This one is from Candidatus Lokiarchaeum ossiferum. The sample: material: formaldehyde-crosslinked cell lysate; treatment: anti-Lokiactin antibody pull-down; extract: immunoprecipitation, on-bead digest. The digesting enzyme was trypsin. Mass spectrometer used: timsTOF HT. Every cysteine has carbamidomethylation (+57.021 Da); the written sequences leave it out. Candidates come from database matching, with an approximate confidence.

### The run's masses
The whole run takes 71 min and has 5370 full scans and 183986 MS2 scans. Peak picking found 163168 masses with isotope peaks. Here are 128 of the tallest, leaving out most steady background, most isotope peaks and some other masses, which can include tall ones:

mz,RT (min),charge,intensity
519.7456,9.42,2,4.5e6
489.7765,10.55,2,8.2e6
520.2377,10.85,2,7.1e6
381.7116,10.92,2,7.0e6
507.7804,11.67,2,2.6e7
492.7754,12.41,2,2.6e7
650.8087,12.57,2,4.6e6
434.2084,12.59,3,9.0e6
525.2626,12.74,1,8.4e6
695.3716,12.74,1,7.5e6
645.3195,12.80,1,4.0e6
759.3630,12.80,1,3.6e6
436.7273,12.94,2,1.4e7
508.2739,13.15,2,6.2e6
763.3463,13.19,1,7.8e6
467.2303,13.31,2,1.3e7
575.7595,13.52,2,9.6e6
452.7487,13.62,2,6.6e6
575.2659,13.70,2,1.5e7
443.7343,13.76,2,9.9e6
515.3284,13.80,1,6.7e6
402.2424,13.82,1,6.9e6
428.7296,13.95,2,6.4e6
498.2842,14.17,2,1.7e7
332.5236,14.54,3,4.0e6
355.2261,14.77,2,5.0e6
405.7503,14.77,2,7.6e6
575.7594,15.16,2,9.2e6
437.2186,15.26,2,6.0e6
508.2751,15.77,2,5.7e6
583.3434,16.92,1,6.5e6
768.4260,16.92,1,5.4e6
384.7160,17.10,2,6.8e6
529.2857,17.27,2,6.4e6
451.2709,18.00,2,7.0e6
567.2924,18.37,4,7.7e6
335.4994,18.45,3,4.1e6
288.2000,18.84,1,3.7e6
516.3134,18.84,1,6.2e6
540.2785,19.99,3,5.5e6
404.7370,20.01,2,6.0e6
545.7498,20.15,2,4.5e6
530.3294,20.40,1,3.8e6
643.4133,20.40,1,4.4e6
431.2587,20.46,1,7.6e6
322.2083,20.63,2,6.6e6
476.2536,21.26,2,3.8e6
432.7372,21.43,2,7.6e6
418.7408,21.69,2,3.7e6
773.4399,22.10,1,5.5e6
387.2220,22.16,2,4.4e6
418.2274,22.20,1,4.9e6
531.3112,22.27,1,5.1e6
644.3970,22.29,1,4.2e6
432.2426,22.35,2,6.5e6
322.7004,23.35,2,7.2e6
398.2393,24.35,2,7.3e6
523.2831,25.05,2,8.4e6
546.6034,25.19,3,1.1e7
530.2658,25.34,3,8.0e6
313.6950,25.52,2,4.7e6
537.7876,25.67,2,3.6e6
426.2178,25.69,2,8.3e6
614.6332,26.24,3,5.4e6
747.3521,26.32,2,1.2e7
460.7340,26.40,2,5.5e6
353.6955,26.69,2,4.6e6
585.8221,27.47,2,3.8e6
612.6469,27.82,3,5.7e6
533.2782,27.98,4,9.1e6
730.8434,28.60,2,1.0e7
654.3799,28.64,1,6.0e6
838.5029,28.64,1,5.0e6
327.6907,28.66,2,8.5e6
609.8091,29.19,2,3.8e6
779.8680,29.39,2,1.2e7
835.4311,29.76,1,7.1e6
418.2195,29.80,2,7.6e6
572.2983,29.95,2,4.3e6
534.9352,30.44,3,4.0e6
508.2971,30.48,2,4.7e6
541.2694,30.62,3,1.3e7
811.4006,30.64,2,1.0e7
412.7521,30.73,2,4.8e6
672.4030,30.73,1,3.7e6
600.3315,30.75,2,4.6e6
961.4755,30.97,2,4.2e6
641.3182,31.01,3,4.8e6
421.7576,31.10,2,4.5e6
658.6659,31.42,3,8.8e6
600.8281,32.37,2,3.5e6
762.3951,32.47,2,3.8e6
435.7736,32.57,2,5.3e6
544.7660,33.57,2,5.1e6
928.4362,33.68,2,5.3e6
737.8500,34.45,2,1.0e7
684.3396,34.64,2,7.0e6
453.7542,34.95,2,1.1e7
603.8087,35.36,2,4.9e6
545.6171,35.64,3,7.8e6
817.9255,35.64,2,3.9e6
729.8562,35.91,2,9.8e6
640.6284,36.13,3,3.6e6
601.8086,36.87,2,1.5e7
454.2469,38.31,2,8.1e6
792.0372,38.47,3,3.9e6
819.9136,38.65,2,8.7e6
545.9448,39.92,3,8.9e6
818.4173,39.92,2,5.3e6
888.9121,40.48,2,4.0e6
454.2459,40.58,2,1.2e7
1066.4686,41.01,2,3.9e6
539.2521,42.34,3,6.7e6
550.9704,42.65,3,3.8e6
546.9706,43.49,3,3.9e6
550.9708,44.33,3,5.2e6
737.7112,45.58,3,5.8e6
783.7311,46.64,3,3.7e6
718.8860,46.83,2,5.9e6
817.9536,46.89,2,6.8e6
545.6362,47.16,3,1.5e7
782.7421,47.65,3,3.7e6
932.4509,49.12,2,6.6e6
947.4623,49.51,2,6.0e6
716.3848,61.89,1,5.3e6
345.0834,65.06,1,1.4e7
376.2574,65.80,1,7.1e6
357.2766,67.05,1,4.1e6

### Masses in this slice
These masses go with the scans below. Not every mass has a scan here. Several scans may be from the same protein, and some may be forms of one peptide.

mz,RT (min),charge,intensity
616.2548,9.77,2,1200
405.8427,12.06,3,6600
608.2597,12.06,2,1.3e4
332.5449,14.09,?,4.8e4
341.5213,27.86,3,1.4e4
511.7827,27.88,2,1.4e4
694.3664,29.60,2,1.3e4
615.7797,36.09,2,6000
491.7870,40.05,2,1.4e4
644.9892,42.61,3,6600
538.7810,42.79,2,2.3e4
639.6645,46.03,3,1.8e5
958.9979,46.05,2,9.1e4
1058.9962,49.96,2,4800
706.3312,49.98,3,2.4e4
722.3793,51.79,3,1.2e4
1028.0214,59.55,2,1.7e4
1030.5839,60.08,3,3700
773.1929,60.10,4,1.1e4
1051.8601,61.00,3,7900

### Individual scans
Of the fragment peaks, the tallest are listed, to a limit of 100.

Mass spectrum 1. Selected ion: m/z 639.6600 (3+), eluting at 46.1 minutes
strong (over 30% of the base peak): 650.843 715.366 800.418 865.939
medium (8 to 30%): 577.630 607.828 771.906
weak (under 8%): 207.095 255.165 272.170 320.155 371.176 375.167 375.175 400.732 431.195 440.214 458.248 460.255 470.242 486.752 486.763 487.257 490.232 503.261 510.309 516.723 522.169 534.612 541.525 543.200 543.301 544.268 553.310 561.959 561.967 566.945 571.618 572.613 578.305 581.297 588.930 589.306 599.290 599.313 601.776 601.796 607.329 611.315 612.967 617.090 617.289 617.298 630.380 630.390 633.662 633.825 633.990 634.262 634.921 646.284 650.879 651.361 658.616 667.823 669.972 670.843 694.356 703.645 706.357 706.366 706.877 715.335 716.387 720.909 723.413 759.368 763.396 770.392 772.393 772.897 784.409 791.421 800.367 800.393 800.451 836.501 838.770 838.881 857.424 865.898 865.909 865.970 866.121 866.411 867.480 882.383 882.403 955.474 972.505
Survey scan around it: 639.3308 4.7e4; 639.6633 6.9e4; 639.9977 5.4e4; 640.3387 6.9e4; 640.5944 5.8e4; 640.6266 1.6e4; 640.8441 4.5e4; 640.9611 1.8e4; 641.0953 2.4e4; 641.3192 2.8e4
Rank 1: SVMGLESQIGDCIVRPR (high)
Protein: FAD-binding PCMH-type domain-containing protein (NEF87_004856, A0ABY6I174)
Annotated peaks:
272.170,y2
375.167,b4
400.732,y6++
431.195,internal-MGLE
458.248,y7++
470.242,b5-H2O
486.752,y8++
510.309,y4-NH3
543.301,y9++
577.630,y15+++
599.290,b6-H2O
607.329,y10++
617.298,b6
633.662,precursor-H2O+++
633.990,precursor-NH3+++
650.843,y11++
706.357,y12-H2O++
715.366,y12++
763.396,y13-NH3++
771.906,y13++
791.421,y14-H2O++
800.418,y14++
800.451,y6
857.424,y15-NH3++
865.939,y15++
955.474,y8-NH3
972.505,y8

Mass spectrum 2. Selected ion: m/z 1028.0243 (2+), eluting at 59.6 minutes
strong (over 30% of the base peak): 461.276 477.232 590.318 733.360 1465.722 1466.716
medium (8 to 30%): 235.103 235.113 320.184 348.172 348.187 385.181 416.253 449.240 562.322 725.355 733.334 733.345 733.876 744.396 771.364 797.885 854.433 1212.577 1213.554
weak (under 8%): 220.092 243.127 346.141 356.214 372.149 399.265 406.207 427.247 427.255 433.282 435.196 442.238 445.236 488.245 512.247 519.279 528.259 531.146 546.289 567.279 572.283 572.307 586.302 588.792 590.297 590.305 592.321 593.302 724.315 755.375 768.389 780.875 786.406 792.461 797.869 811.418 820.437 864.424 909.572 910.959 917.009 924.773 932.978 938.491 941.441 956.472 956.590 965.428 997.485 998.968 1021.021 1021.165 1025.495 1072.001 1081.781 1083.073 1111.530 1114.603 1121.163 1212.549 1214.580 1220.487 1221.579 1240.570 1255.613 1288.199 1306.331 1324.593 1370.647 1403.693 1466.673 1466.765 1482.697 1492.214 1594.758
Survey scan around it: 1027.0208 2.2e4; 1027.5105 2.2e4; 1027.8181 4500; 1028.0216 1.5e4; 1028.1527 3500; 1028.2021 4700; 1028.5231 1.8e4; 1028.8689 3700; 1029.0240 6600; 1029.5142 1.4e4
Rank 1: YAIIEPGVTNGELWAYMK (high)
Protein: FAD-binding PCMH-type domain-containing protein (NEF87_004856, A0ABY6I174)
Annotated peaks:
235.103,b2
348.187,b3
427.255,internal-AIIE
433.282,a4
461.276,b4
512.247,y4
562.322,a5
572.307,b5-H2O
590.318,b5
733.360,y13++
744.396,b7
797.885,y14++
811.418,y6
854.433,y15++
910.959,y16++
997.485,y8
1111.530,y9
1212.577,y10
1465.722,y13
1466.716,y13 13C
1594.758,y14

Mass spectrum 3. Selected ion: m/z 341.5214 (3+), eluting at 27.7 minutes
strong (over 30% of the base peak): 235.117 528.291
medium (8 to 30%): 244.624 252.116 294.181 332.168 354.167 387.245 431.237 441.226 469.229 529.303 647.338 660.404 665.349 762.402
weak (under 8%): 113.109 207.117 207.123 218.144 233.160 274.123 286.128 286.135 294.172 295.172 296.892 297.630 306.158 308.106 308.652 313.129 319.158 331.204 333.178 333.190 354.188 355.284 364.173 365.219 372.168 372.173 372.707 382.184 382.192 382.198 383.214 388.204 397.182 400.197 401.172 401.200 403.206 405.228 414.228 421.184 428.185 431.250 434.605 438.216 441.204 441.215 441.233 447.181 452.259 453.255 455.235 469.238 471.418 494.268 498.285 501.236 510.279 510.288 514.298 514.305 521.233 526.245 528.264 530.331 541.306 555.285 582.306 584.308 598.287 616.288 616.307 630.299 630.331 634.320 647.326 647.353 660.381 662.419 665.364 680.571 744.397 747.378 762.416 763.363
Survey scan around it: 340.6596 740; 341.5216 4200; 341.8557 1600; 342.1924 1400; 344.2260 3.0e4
Rank 1: IFPHPHFK (high)
Protein: FAD-binding PCMH-type domain-containing protein (NEF87_004856, A0ABY6I174)
Annotated peaks:
294.181,y2
332.168,internal-PHP
333.178,y5++
372.173,internal-HPH
382.184,internal-FPH
431.237,y3
455.235,y7++
469.229,internal-PHPH
510.279,y4-H2O
528.291,y4
665.349,y5
762.402,y6

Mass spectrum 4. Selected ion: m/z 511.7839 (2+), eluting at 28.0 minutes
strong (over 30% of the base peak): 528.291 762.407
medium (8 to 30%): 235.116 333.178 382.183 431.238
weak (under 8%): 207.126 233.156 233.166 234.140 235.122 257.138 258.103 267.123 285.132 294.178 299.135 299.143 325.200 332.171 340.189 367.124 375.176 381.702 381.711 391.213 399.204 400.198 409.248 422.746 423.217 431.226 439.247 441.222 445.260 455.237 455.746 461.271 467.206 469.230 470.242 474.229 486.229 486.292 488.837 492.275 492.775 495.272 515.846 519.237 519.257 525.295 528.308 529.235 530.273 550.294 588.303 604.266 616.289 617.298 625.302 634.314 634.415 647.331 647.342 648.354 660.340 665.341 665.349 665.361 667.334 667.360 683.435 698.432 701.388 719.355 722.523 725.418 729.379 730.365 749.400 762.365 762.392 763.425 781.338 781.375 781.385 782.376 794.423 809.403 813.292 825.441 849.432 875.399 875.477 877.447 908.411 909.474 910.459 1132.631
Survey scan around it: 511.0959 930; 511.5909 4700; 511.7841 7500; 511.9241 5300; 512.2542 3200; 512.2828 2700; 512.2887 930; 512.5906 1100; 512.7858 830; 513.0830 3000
The same neutral mass as scan 3, at another charge and at about the same time. The peaks in common include scan 3's y2, y3, y4, y5, y5++, y6 and y7++.
Rank 1: IFPHPHFK (high)
Protein: FAD-binding PCMH-type domain-containing protein (NEF87_004856, A0ABY6I174)
Annotated peaks:
233.166,a2
235.116,internal-PH
257.138,internal-HF-CO
285.132,internal-HF
294.178,y2
332.171,internal-PHP
333.178,y5++
381.702,y6++
382.183,internal-FPH
431.238,y3
455.237,y7++
469.230,internal-PHPH
495.272,b4
528.291,y4
665.349,y5
701.388,a6
729.379,b6
762.407,y6
909.474,y7

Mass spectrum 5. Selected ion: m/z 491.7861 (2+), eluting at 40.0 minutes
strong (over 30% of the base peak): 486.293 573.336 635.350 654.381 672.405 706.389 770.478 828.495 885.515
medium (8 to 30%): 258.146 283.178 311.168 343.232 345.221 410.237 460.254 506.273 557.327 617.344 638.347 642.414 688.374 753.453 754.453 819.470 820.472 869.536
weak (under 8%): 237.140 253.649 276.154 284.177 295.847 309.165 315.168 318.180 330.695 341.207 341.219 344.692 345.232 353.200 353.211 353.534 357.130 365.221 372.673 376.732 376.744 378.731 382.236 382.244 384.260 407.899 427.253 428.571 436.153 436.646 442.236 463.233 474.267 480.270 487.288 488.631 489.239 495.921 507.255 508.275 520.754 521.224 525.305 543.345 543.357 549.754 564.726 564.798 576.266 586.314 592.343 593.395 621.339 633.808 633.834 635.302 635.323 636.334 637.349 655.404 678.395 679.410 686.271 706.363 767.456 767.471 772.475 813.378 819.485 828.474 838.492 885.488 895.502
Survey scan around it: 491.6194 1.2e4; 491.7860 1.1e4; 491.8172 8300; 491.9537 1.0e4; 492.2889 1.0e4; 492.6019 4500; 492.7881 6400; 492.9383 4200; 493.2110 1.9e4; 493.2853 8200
Rank 1: PGGVVLDLGR (high)
Protein: FAD-binding PCMH-type domain-containing protein (NEF87_004856, A0ABY6I174)
Annotated peaks:
283.178,a4
311.168,b4
345.221,y3
382.244,a5
410.237,b5
427.253,internal-VVLD
442.236,y4-H2O
460.254,y4
573.336,y5
638.347,b7
654.381,y6-H2O
672.405,y6
753.453,y7-H2O
754.453,y7-NH3
828.495,y8
885.515,y9

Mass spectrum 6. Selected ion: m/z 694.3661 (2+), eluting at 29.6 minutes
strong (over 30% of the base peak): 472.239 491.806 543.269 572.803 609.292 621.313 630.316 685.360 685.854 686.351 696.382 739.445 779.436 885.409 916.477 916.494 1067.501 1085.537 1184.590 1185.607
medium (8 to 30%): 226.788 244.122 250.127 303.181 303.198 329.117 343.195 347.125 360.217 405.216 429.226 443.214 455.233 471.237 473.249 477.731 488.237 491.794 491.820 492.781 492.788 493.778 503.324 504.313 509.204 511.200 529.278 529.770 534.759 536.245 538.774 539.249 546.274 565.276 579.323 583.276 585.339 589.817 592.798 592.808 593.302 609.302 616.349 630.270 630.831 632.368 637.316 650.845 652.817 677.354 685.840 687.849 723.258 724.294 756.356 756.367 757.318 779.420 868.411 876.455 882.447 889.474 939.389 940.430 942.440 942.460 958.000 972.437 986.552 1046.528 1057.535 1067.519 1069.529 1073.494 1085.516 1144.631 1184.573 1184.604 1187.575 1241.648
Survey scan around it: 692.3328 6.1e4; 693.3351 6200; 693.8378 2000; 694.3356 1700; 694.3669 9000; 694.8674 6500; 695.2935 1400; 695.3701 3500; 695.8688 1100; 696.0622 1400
Rank 1: KDVEHFESIVGK (high)
Protein: FAD-binding PCMH-type domain-containing protein (NEF87_004856, A0ABY6I174)
Annotated peaks:
303.198,y3
343.195,b3
443.214,b7++
472.239,b4
503.324,y5
534.759,b9-NH3++
543.269,b9++
572.803,y10++
592.798,b10++
593.302,b10++ 13C
609.302,b5
621.313,b11++
630.316,y11++
632.368,y6
685.360,precursor-H2O++
685.854,precursor-NH3++
686.351,precursor-NH3++ 13C
756.367,b6
779.436,y7
885.409,b7
916.494,y8
972.437,b8
1057.535,a9
1067.519,b9-H2O
1085.516,b9
1184.590,b10

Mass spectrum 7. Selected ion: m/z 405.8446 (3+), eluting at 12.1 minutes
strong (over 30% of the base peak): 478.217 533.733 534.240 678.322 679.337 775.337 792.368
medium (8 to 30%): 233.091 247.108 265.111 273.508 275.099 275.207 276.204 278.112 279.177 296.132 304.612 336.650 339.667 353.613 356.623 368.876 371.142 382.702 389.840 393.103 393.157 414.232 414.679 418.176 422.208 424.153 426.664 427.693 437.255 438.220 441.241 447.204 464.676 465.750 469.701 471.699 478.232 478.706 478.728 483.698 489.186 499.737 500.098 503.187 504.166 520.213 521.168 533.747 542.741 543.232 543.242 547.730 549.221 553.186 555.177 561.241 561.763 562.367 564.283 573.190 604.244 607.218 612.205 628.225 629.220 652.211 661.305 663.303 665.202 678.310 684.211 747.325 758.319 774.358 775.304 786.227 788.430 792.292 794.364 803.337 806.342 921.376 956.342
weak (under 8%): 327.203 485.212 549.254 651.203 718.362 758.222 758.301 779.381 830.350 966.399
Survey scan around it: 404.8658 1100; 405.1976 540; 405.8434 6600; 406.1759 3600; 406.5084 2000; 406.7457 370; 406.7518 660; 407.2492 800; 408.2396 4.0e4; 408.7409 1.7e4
Rank 1: MEYNNCEKK (high)
Protein: FAD-binding PCMH-type domain-containing protein (NEF87_004856, A0ABY6I174)
Annotated peaks:
233.091,a2
275.207,y2
339.667,y5++
418.176,internal-CEK
424.153,b3
469.701,y7-NH3++
478.217,y7++
521.168,b4-NH3
533.733,y8-H2O++
542.741,y8++
564.283,y4
661.305,y5-NH3
678.322,y5
774.358,y6-H2O
775.337,y6-NH3
792.368,y6

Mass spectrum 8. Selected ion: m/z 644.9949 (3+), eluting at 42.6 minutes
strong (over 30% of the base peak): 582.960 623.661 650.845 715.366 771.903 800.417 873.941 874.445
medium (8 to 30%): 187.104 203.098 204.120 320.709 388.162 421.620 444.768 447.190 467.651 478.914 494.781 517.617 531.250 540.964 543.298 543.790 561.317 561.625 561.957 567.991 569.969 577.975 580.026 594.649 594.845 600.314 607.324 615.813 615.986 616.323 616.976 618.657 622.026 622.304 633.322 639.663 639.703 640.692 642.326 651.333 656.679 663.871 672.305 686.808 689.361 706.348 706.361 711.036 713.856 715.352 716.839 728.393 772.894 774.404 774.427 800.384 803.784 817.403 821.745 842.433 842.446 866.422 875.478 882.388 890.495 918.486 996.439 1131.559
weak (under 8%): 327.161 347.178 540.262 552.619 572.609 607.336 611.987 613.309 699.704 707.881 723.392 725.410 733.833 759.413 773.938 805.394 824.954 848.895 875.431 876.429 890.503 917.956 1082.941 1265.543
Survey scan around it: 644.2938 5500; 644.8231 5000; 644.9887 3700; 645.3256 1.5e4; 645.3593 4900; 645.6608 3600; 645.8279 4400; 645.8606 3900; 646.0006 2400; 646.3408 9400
Against scan 1, this peptide measures about 16.00 Da heavier. Recurring here: that scan's y9++, y10++, y11++, y12++, y13++ and y14++. Moved by the same mass, divided by the ion's charge: scan 1's y15++ to 873.941, y15+++ to 582.960.
Rank 1: SVM[Oxidation]GLESQIGDCIVRPR (fairly high)
Protein: FAD-binding PCMH-type domain-containing protein (NEF87_004856, A0ABY6I174)
Annotated peaks:
447.190,internal-M[Oxidation]GLE
543.298,y9++
582.960,y15+++
607.324,y10++
615.986,y16+++
616.323,y16+++ 13C
623.661,precursor-CH4SO+++
642.326,y11-NH3++
650.845,y11++
706.361,y12-H2O++
715.366,y12++
771.903,y13++
800.417,y14++
873.941,y15++
874.445,y15++ 13C

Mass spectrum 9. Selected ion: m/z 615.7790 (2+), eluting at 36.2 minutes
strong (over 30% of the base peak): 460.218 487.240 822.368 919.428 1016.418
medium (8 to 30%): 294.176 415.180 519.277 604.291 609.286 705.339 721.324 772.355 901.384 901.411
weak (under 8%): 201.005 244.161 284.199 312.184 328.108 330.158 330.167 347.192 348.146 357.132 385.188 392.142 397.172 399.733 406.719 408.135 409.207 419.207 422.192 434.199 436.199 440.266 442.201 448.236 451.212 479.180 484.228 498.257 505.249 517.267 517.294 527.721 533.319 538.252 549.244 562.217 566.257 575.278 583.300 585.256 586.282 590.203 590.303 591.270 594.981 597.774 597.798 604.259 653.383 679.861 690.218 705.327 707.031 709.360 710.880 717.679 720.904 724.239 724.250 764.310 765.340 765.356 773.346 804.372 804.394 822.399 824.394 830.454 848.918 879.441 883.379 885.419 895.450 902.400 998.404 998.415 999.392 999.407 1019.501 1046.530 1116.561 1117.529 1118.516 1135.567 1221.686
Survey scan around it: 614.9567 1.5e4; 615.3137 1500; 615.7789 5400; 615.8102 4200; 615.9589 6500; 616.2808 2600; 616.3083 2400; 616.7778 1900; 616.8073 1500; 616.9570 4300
Rank 1: TIDEYAEDFK (high)
Protein: FAD-binding PCMH-type domain-containing protein (NEF87_004856, A0ABY6I174)
Annotated peaks:
294.176,y2
330.167,b3
392.142,internal-EDF
409.207,y3
442.201,y7-H2O++
479.180,internal-DEYA
538.252,y4
591.270,y5-H2O
604.259,b5-H2O
609.286,y5
772.355,y6
883.379,y7-H2O
901.384,y7
998.415,y8-H2O
999.392,y8-NH3
1016.418,y8

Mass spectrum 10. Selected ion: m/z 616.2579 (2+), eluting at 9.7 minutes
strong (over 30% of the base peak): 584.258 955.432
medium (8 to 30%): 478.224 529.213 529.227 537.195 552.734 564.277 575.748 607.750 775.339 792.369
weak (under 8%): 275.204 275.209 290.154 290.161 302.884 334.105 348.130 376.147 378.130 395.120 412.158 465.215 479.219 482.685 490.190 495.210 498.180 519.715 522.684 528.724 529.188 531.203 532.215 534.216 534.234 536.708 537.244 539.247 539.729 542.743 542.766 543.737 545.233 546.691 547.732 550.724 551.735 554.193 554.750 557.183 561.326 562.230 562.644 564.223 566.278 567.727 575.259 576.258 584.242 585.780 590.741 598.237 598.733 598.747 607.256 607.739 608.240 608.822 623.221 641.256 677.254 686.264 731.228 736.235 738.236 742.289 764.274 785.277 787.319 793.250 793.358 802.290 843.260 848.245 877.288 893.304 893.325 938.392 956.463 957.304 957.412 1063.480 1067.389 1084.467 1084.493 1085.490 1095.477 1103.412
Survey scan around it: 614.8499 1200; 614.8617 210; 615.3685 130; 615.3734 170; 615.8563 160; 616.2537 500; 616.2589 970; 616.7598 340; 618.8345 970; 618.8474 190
Compared with scan 7, the neutral mass is about 15.99 Da heavier. Recurring here: scan 7's y2, y4, y6, y7++ and y8++.
Rank 1: M[Oxidation]EYNNCEKK (high)
Protein: FAD-binding PCMH-type domain-containing protein (NEF87_004856, A0ABY6I174)
Annotated peaks:
275.209,y2
412.158,a3
478.224,y7++
534.234,y8-NH3++
542.743,y8++
554.193,b4
564.277,y4
584.258,precursor-CH4SO++
607.256,precursor-H2O++
607.739,precursor-NH3++
608.240,precursor-NH3++ 13C
764.274,b6-CH4SO
775.339,y6-NH3
792.369,y6
938.392,y7-NH3
955.432,y7
957.304,b7
1067.389,b8-H2O
1084.467,y8

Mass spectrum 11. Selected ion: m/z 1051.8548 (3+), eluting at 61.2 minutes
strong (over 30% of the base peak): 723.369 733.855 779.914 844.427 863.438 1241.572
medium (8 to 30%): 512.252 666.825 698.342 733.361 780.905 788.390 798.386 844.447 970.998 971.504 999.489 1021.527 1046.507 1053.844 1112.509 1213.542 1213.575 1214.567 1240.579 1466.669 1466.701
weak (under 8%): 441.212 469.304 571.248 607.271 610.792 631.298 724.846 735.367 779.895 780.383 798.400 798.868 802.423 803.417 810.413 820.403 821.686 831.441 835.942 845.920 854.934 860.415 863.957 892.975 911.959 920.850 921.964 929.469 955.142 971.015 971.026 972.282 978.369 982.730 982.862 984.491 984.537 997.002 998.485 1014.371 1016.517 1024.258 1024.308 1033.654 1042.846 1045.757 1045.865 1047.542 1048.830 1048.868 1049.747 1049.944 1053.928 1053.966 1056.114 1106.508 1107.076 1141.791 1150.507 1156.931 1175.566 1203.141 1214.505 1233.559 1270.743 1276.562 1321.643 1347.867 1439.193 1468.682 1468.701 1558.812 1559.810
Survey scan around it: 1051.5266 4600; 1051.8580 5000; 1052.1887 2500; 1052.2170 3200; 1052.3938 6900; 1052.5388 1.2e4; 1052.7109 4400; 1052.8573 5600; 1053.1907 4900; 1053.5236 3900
Rank 1: IIEIDEDNRYAIIEPGVTN[Deamidated]GELWAYMK (medium)
Protein: FAD-binding PCMH-type domain-containing protein (NEF87_004856, A0ABY6I174), if the peptide is right
Annotated peaks:
441.212,y3
469.304,b4
512.252,y4
607.271,y10++
631.298,b10++
666.825,b11++
698.342,y5
723.369,b12++
724.846,y13-H2O++
733.855,y13++
779.914,b13++
798.386,y14++
844.427,b14++
845.920,y15-H2O++
970.998,b17++
971.504,b17++ 13C
1021.527,b18++
1045.865,precursor-H2O+++
1112.509,y9
1213.542,y10
1321.643,b23++
1466.701,y13
1558.812,b13
1559.810,b13 13C

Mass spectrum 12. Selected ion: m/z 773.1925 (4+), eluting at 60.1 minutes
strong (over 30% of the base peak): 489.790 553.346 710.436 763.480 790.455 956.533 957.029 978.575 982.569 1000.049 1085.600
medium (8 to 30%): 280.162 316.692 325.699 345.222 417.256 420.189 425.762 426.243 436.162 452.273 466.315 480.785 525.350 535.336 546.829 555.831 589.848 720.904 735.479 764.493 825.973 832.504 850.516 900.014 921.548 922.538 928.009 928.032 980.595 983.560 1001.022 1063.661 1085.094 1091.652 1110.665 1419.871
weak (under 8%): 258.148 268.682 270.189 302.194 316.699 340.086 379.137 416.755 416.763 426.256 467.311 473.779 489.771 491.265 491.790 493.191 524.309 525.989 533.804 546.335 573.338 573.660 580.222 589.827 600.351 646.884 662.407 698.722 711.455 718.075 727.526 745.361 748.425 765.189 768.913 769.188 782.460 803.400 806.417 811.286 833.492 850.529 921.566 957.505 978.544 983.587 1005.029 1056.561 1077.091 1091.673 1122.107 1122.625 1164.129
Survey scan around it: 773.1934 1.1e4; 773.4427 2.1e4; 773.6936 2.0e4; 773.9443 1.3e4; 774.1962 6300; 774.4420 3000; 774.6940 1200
Rank 1: RIPVSPLSAGLSGGFACPVIKPGGVVLDLGR (high)
Protein: FAD-binding PCMH-type domain-containing protein (NEF87_004856, A0ABY6I174)
Annotated peaks:
270.189,b2
316.699,b6-H2O++
325.699,b6++
345.222,y3
416.755,b8-H2O++
425.762,b8++
436.162,internal-GFAC
452.273,b9-H2O++
466.315,b4
480.785,b10-H2O++
489.790,b10++
491.790,y10++
525.350,a5
535.336,b5-H2O
546.335,b11++
546.829,y11-H2O++
553.346,b5
555.831,y11++
573.338,y5
589.848,b12++
710.436,y14++
763.480,b7
790.455,y15++
825.973,y16++
832.504,b8-H2O
833.492,b8-NH3
850.516,b8
921.548,b9
928.009,y18++
956.533,y19++
957.029,y19++ 13C
978.544,y30+++
978.575,b10
982.569,y10
1000.049,y20++
1063.661,a11
1085.094,y22++
1091.652,b11
1110.665,y11
1122.625,b23-H2O++
1164.129,y24++
1419.871,y14

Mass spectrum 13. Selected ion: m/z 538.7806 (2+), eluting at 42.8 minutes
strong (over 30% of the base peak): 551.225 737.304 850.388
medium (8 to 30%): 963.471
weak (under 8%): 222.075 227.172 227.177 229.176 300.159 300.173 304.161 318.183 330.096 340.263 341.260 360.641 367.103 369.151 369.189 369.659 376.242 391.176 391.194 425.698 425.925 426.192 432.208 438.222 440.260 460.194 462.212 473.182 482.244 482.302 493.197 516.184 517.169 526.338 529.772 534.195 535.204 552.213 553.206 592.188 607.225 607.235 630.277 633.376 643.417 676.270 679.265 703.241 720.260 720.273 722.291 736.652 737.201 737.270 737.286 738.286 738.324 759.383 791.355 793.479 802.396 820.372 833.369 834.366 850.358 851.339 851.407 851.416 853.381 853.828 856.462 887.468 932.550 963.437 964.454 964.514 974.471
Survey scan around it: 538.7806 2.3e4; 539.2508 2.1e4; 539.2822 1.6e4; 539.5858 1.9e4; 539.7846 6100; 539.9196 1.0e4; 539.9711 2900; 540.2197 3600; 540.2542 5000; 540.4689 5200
Rank 1: ILIWCSER (high)
Protein: FAD-binding PCMH-type domain-containing protein (NEF87_004856, A0ABY6I174)
Annotated peaks:
227.177,b2
300.173,internal-IW
304.161,y2
340.263,b3
360.641,y5-NH3++
369.151,y5++
391.194,y3
425.698,y6++
482.244,y7++
526.338,b4
529.772,precursor-H2O++
534.195,y4-NH3
551.225,y4
720.273,y5-NH3
737.304,y5
833.369,y6-NH3
850.388,y6
963.471,y7

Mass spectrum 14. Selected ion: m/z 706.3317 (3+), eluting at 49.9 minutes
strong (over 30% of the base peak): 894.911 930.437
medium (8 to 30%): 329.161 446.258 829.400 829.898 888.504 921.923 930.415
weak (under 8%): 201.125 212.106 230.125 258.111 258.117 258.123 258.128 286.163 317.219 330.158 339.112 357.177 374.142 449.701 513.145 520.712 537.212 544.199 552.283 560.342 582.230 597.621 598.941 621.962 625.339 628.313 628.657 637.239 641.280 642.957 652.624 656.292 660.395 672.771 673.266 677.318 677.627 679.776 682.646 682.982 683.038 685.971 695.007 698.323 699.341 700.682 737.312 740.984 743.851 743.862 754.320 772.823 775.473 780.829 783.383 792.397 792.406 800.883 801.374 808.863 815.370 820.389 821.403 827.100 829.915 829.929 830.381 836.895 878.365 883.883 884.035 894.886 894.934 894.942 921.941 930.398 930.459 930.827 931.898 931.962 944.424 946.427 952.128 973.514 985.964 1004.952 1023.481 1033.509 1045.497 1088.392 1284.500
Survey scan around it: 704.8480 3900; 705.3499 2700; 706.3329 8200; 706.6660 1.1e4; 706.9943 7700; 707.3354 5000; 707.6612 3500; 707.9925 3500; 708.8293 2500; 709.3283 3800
Rank 1: AWAMGNSHDMQDLTLEIGK (high)
Protein: FAD-binding PCMH-type domain-containing protein (NEF87_004856, A0ABY6I174)
Annotated peaks:
230.125,a2
258.123,b2
317.219,y3
329.161,b3
357.177,internal-QDL
446.258,y4
660.395,y6
672.771,b12++
673.266,b12++ 13C
743.862,y13++
800.883,y14++
820.389,y15-H2O++
829.400,y15++
888.504,y8
894.911,y16++
921.923,y17-NH3++
930.437,y17++
1023.481,y18++

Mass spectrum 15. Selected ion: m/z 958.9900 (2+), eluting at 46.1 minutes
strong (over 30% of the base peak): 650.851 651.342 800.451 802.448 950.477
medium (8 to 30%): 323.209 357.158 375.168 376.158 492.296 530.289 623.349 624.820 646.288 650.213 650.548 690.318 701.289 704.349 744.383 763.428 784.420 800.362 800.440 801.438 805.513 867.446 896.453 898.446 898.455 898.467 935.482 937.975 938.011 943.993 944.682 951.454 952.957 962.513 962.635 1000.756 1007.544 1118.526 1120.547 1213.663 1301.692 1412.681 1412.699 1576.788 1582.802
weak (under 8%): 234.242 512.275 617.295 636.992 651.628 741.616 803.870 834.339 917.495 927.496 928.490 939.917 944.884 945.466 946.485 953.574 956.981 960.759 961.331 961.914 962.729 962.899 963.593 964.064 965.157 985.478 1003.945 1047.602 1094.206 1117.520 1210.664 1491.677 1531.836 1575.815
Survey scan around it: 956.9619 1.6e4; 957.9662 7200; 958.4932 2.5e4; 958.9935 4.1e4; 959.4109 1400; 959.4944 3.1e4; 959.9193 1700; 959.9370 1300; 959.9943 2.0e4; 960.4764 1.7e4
Same neutral mass as scan 1, at another charge and at about the same time. The peaks in common include scan 1's b4, b6, y6 and y11++.
Rank 1: SVMGLESQIGDCIVRPR (fairly high)
Protein: FAD-binding PCMH-type domain-containing protein (NEF87_004856, A0ABY6I174)
Annotated peaks:
357.158,b4-H2O
375.168,b4
617.295,b6
650.851,y11++
800.451,y6
898.455,y7-NH3
945.466,b9
950.477,precursor-NH3++
985.478,b10-NH3
1117.520,b11
1118.526,b11 13C
1213.663,y10
1412.699,y12-NH3
1582.802,y14-NH3

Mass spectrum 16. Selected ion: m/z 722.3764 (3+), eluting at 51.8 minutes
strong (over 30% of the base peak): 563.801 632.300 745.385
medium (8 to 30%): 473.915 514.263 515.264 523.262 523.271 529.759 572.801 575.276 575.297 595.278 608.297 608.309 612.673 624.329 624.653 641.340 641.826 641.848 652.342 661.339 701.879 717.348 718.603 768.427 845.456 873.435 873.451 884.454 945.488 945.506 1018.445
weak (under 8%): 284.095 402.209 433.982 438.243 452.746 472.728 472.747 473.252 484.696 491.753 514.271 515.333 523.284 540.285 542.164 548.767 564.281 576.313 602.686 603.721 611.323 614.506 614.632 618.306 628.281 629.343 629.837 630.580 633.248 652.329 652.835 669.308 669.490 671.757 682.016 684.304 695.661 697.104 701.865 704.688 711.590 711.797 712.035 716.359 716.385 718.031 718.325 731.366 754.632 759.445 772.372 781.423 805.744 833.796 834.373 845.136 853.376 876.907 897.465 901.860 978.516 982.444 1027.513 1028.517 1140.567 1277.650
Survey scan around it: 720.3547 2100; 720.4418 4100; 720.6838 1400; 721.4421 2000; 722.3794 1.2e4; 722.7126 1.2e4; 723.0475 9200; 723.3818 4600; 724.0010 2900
Rank 1: YIPPVADGAPPAATVLGDGIDR (low)
Protein: FAD-binding PCMH-type domain-containing protein (NEF87_004856, A0ABY6I174), if the peptide is right
Annotated peaks:
473.252,y9++
575.276,y5
632.300,y6
641.340,y13++
716.385,precursor-H2O+++
745.385,y7
884.454,b9
945.506,y9

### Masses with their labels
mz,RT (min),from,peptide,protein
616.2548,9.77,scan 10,M[Oxidation]EYNNCEKK,FAD-binding PCMH-type domain-containing protein (A0ABY6I174)
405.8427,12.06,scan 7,MEYNNCEKK,FAD-binding PCMH-type domain-containing protein (A0ABY6I174)
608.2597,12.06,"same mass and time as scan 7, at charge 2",MEYNNCEKK,FAD-binding PCMH-type domain-containing protein (A0ABY6I174)
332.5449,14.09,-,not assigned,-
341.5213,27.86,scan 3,IFPHPHFK,FAD-binding PCMH-type domain-containing protein (A0ABY6I174)
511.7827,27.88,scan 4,IFPHPHFK,FAD-binding PCMH-type domain-containing protein (A0ABY6I174)
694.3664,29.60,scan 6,KDVEHFESIVGK,FAD-binding PCMH-type domain-containing protein (A0ABY6I174)
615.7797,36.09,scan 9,TIDEYAEDFK,FAD-binding PCMH-type domain-containing protein (A0ABY6I174)
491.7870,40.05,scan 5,PGGVVLDLGR,FAD-binding PCMH-type domain-containing protein (A0ABY6I174)
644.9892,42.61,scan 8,SVM[Oxidation]GLESQIGDCIVRPR,FAD-binding PCMH-type domain-containing protein (A0ABY6I174)
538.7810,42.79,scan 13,ILIWCSER,FAD-binding PCMH-type domain-containing protein (A0ABY6I174)
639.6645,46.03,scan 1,SVMGLESQIGDCIVRPR,FAD-binding PCMH-type domain-containing protein (A0ABY6I174)
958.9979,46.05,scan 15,SVMGLESQIGDCIVRPR,FAD-binding PCMH-type domain-containing protein (A0ABY6I174)
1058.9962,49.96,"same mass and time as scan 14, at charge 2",AWAMGNSHDMQDLTLEIGK,FAD-binding PCMH-type domain-containing protein (A0ABY6I174)
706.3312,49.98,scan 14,AWAMGNSHDMQDLTLEIGK,FAD-binding PCMH-type domain-containing protein (A0ABY6I174)
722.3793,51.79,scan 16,YIPPVADGAPPAATVLGDGIDR (uncertain),"FAD-binding PCMH-type domain-containing protein (A0ABY6I174), if the peptide is right"
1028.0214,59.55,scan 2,YAIIEPGVTNGELWAYMK,FAD-binding PCMH-type domain-containing protein (A0ABY6I174)
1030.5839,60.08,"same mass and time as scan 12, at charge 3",RIPVSPLSAGLSGGFACPVIKPGGVVLDLGR,FAD-binding PCMH-type domain-containing protein (A0ABY6I174)
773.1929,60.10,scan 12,RIPVSPLSAGLSGGFACPVIKPGGVVLDLGR,FAD-binding PCMH-type domain-containing protein (A0ABY6I174)
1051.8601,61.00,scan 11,IIEIDEDNRYAIIEPGVTN[Deamidated]GELWAYMK (uncertain),"FAD-binding PCMH-type domain-containing protein (A0ABY6I174), if the peptide is right"

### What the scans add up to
- Scans 1, 2, 3, 4, 5, 6, 7, 8, 9, 10, 12, 13, 14 and 15: 10 peptides of FAD-binding PCMH-type domain-containing protein (NEF87_004856, A0ABY6I174). These scans cover residues 1-20, 37-53, 61-99, 112-129, 228-235, 239-257 and 321-330 of its 495 residues. Scans 11 and 16 may belong here too.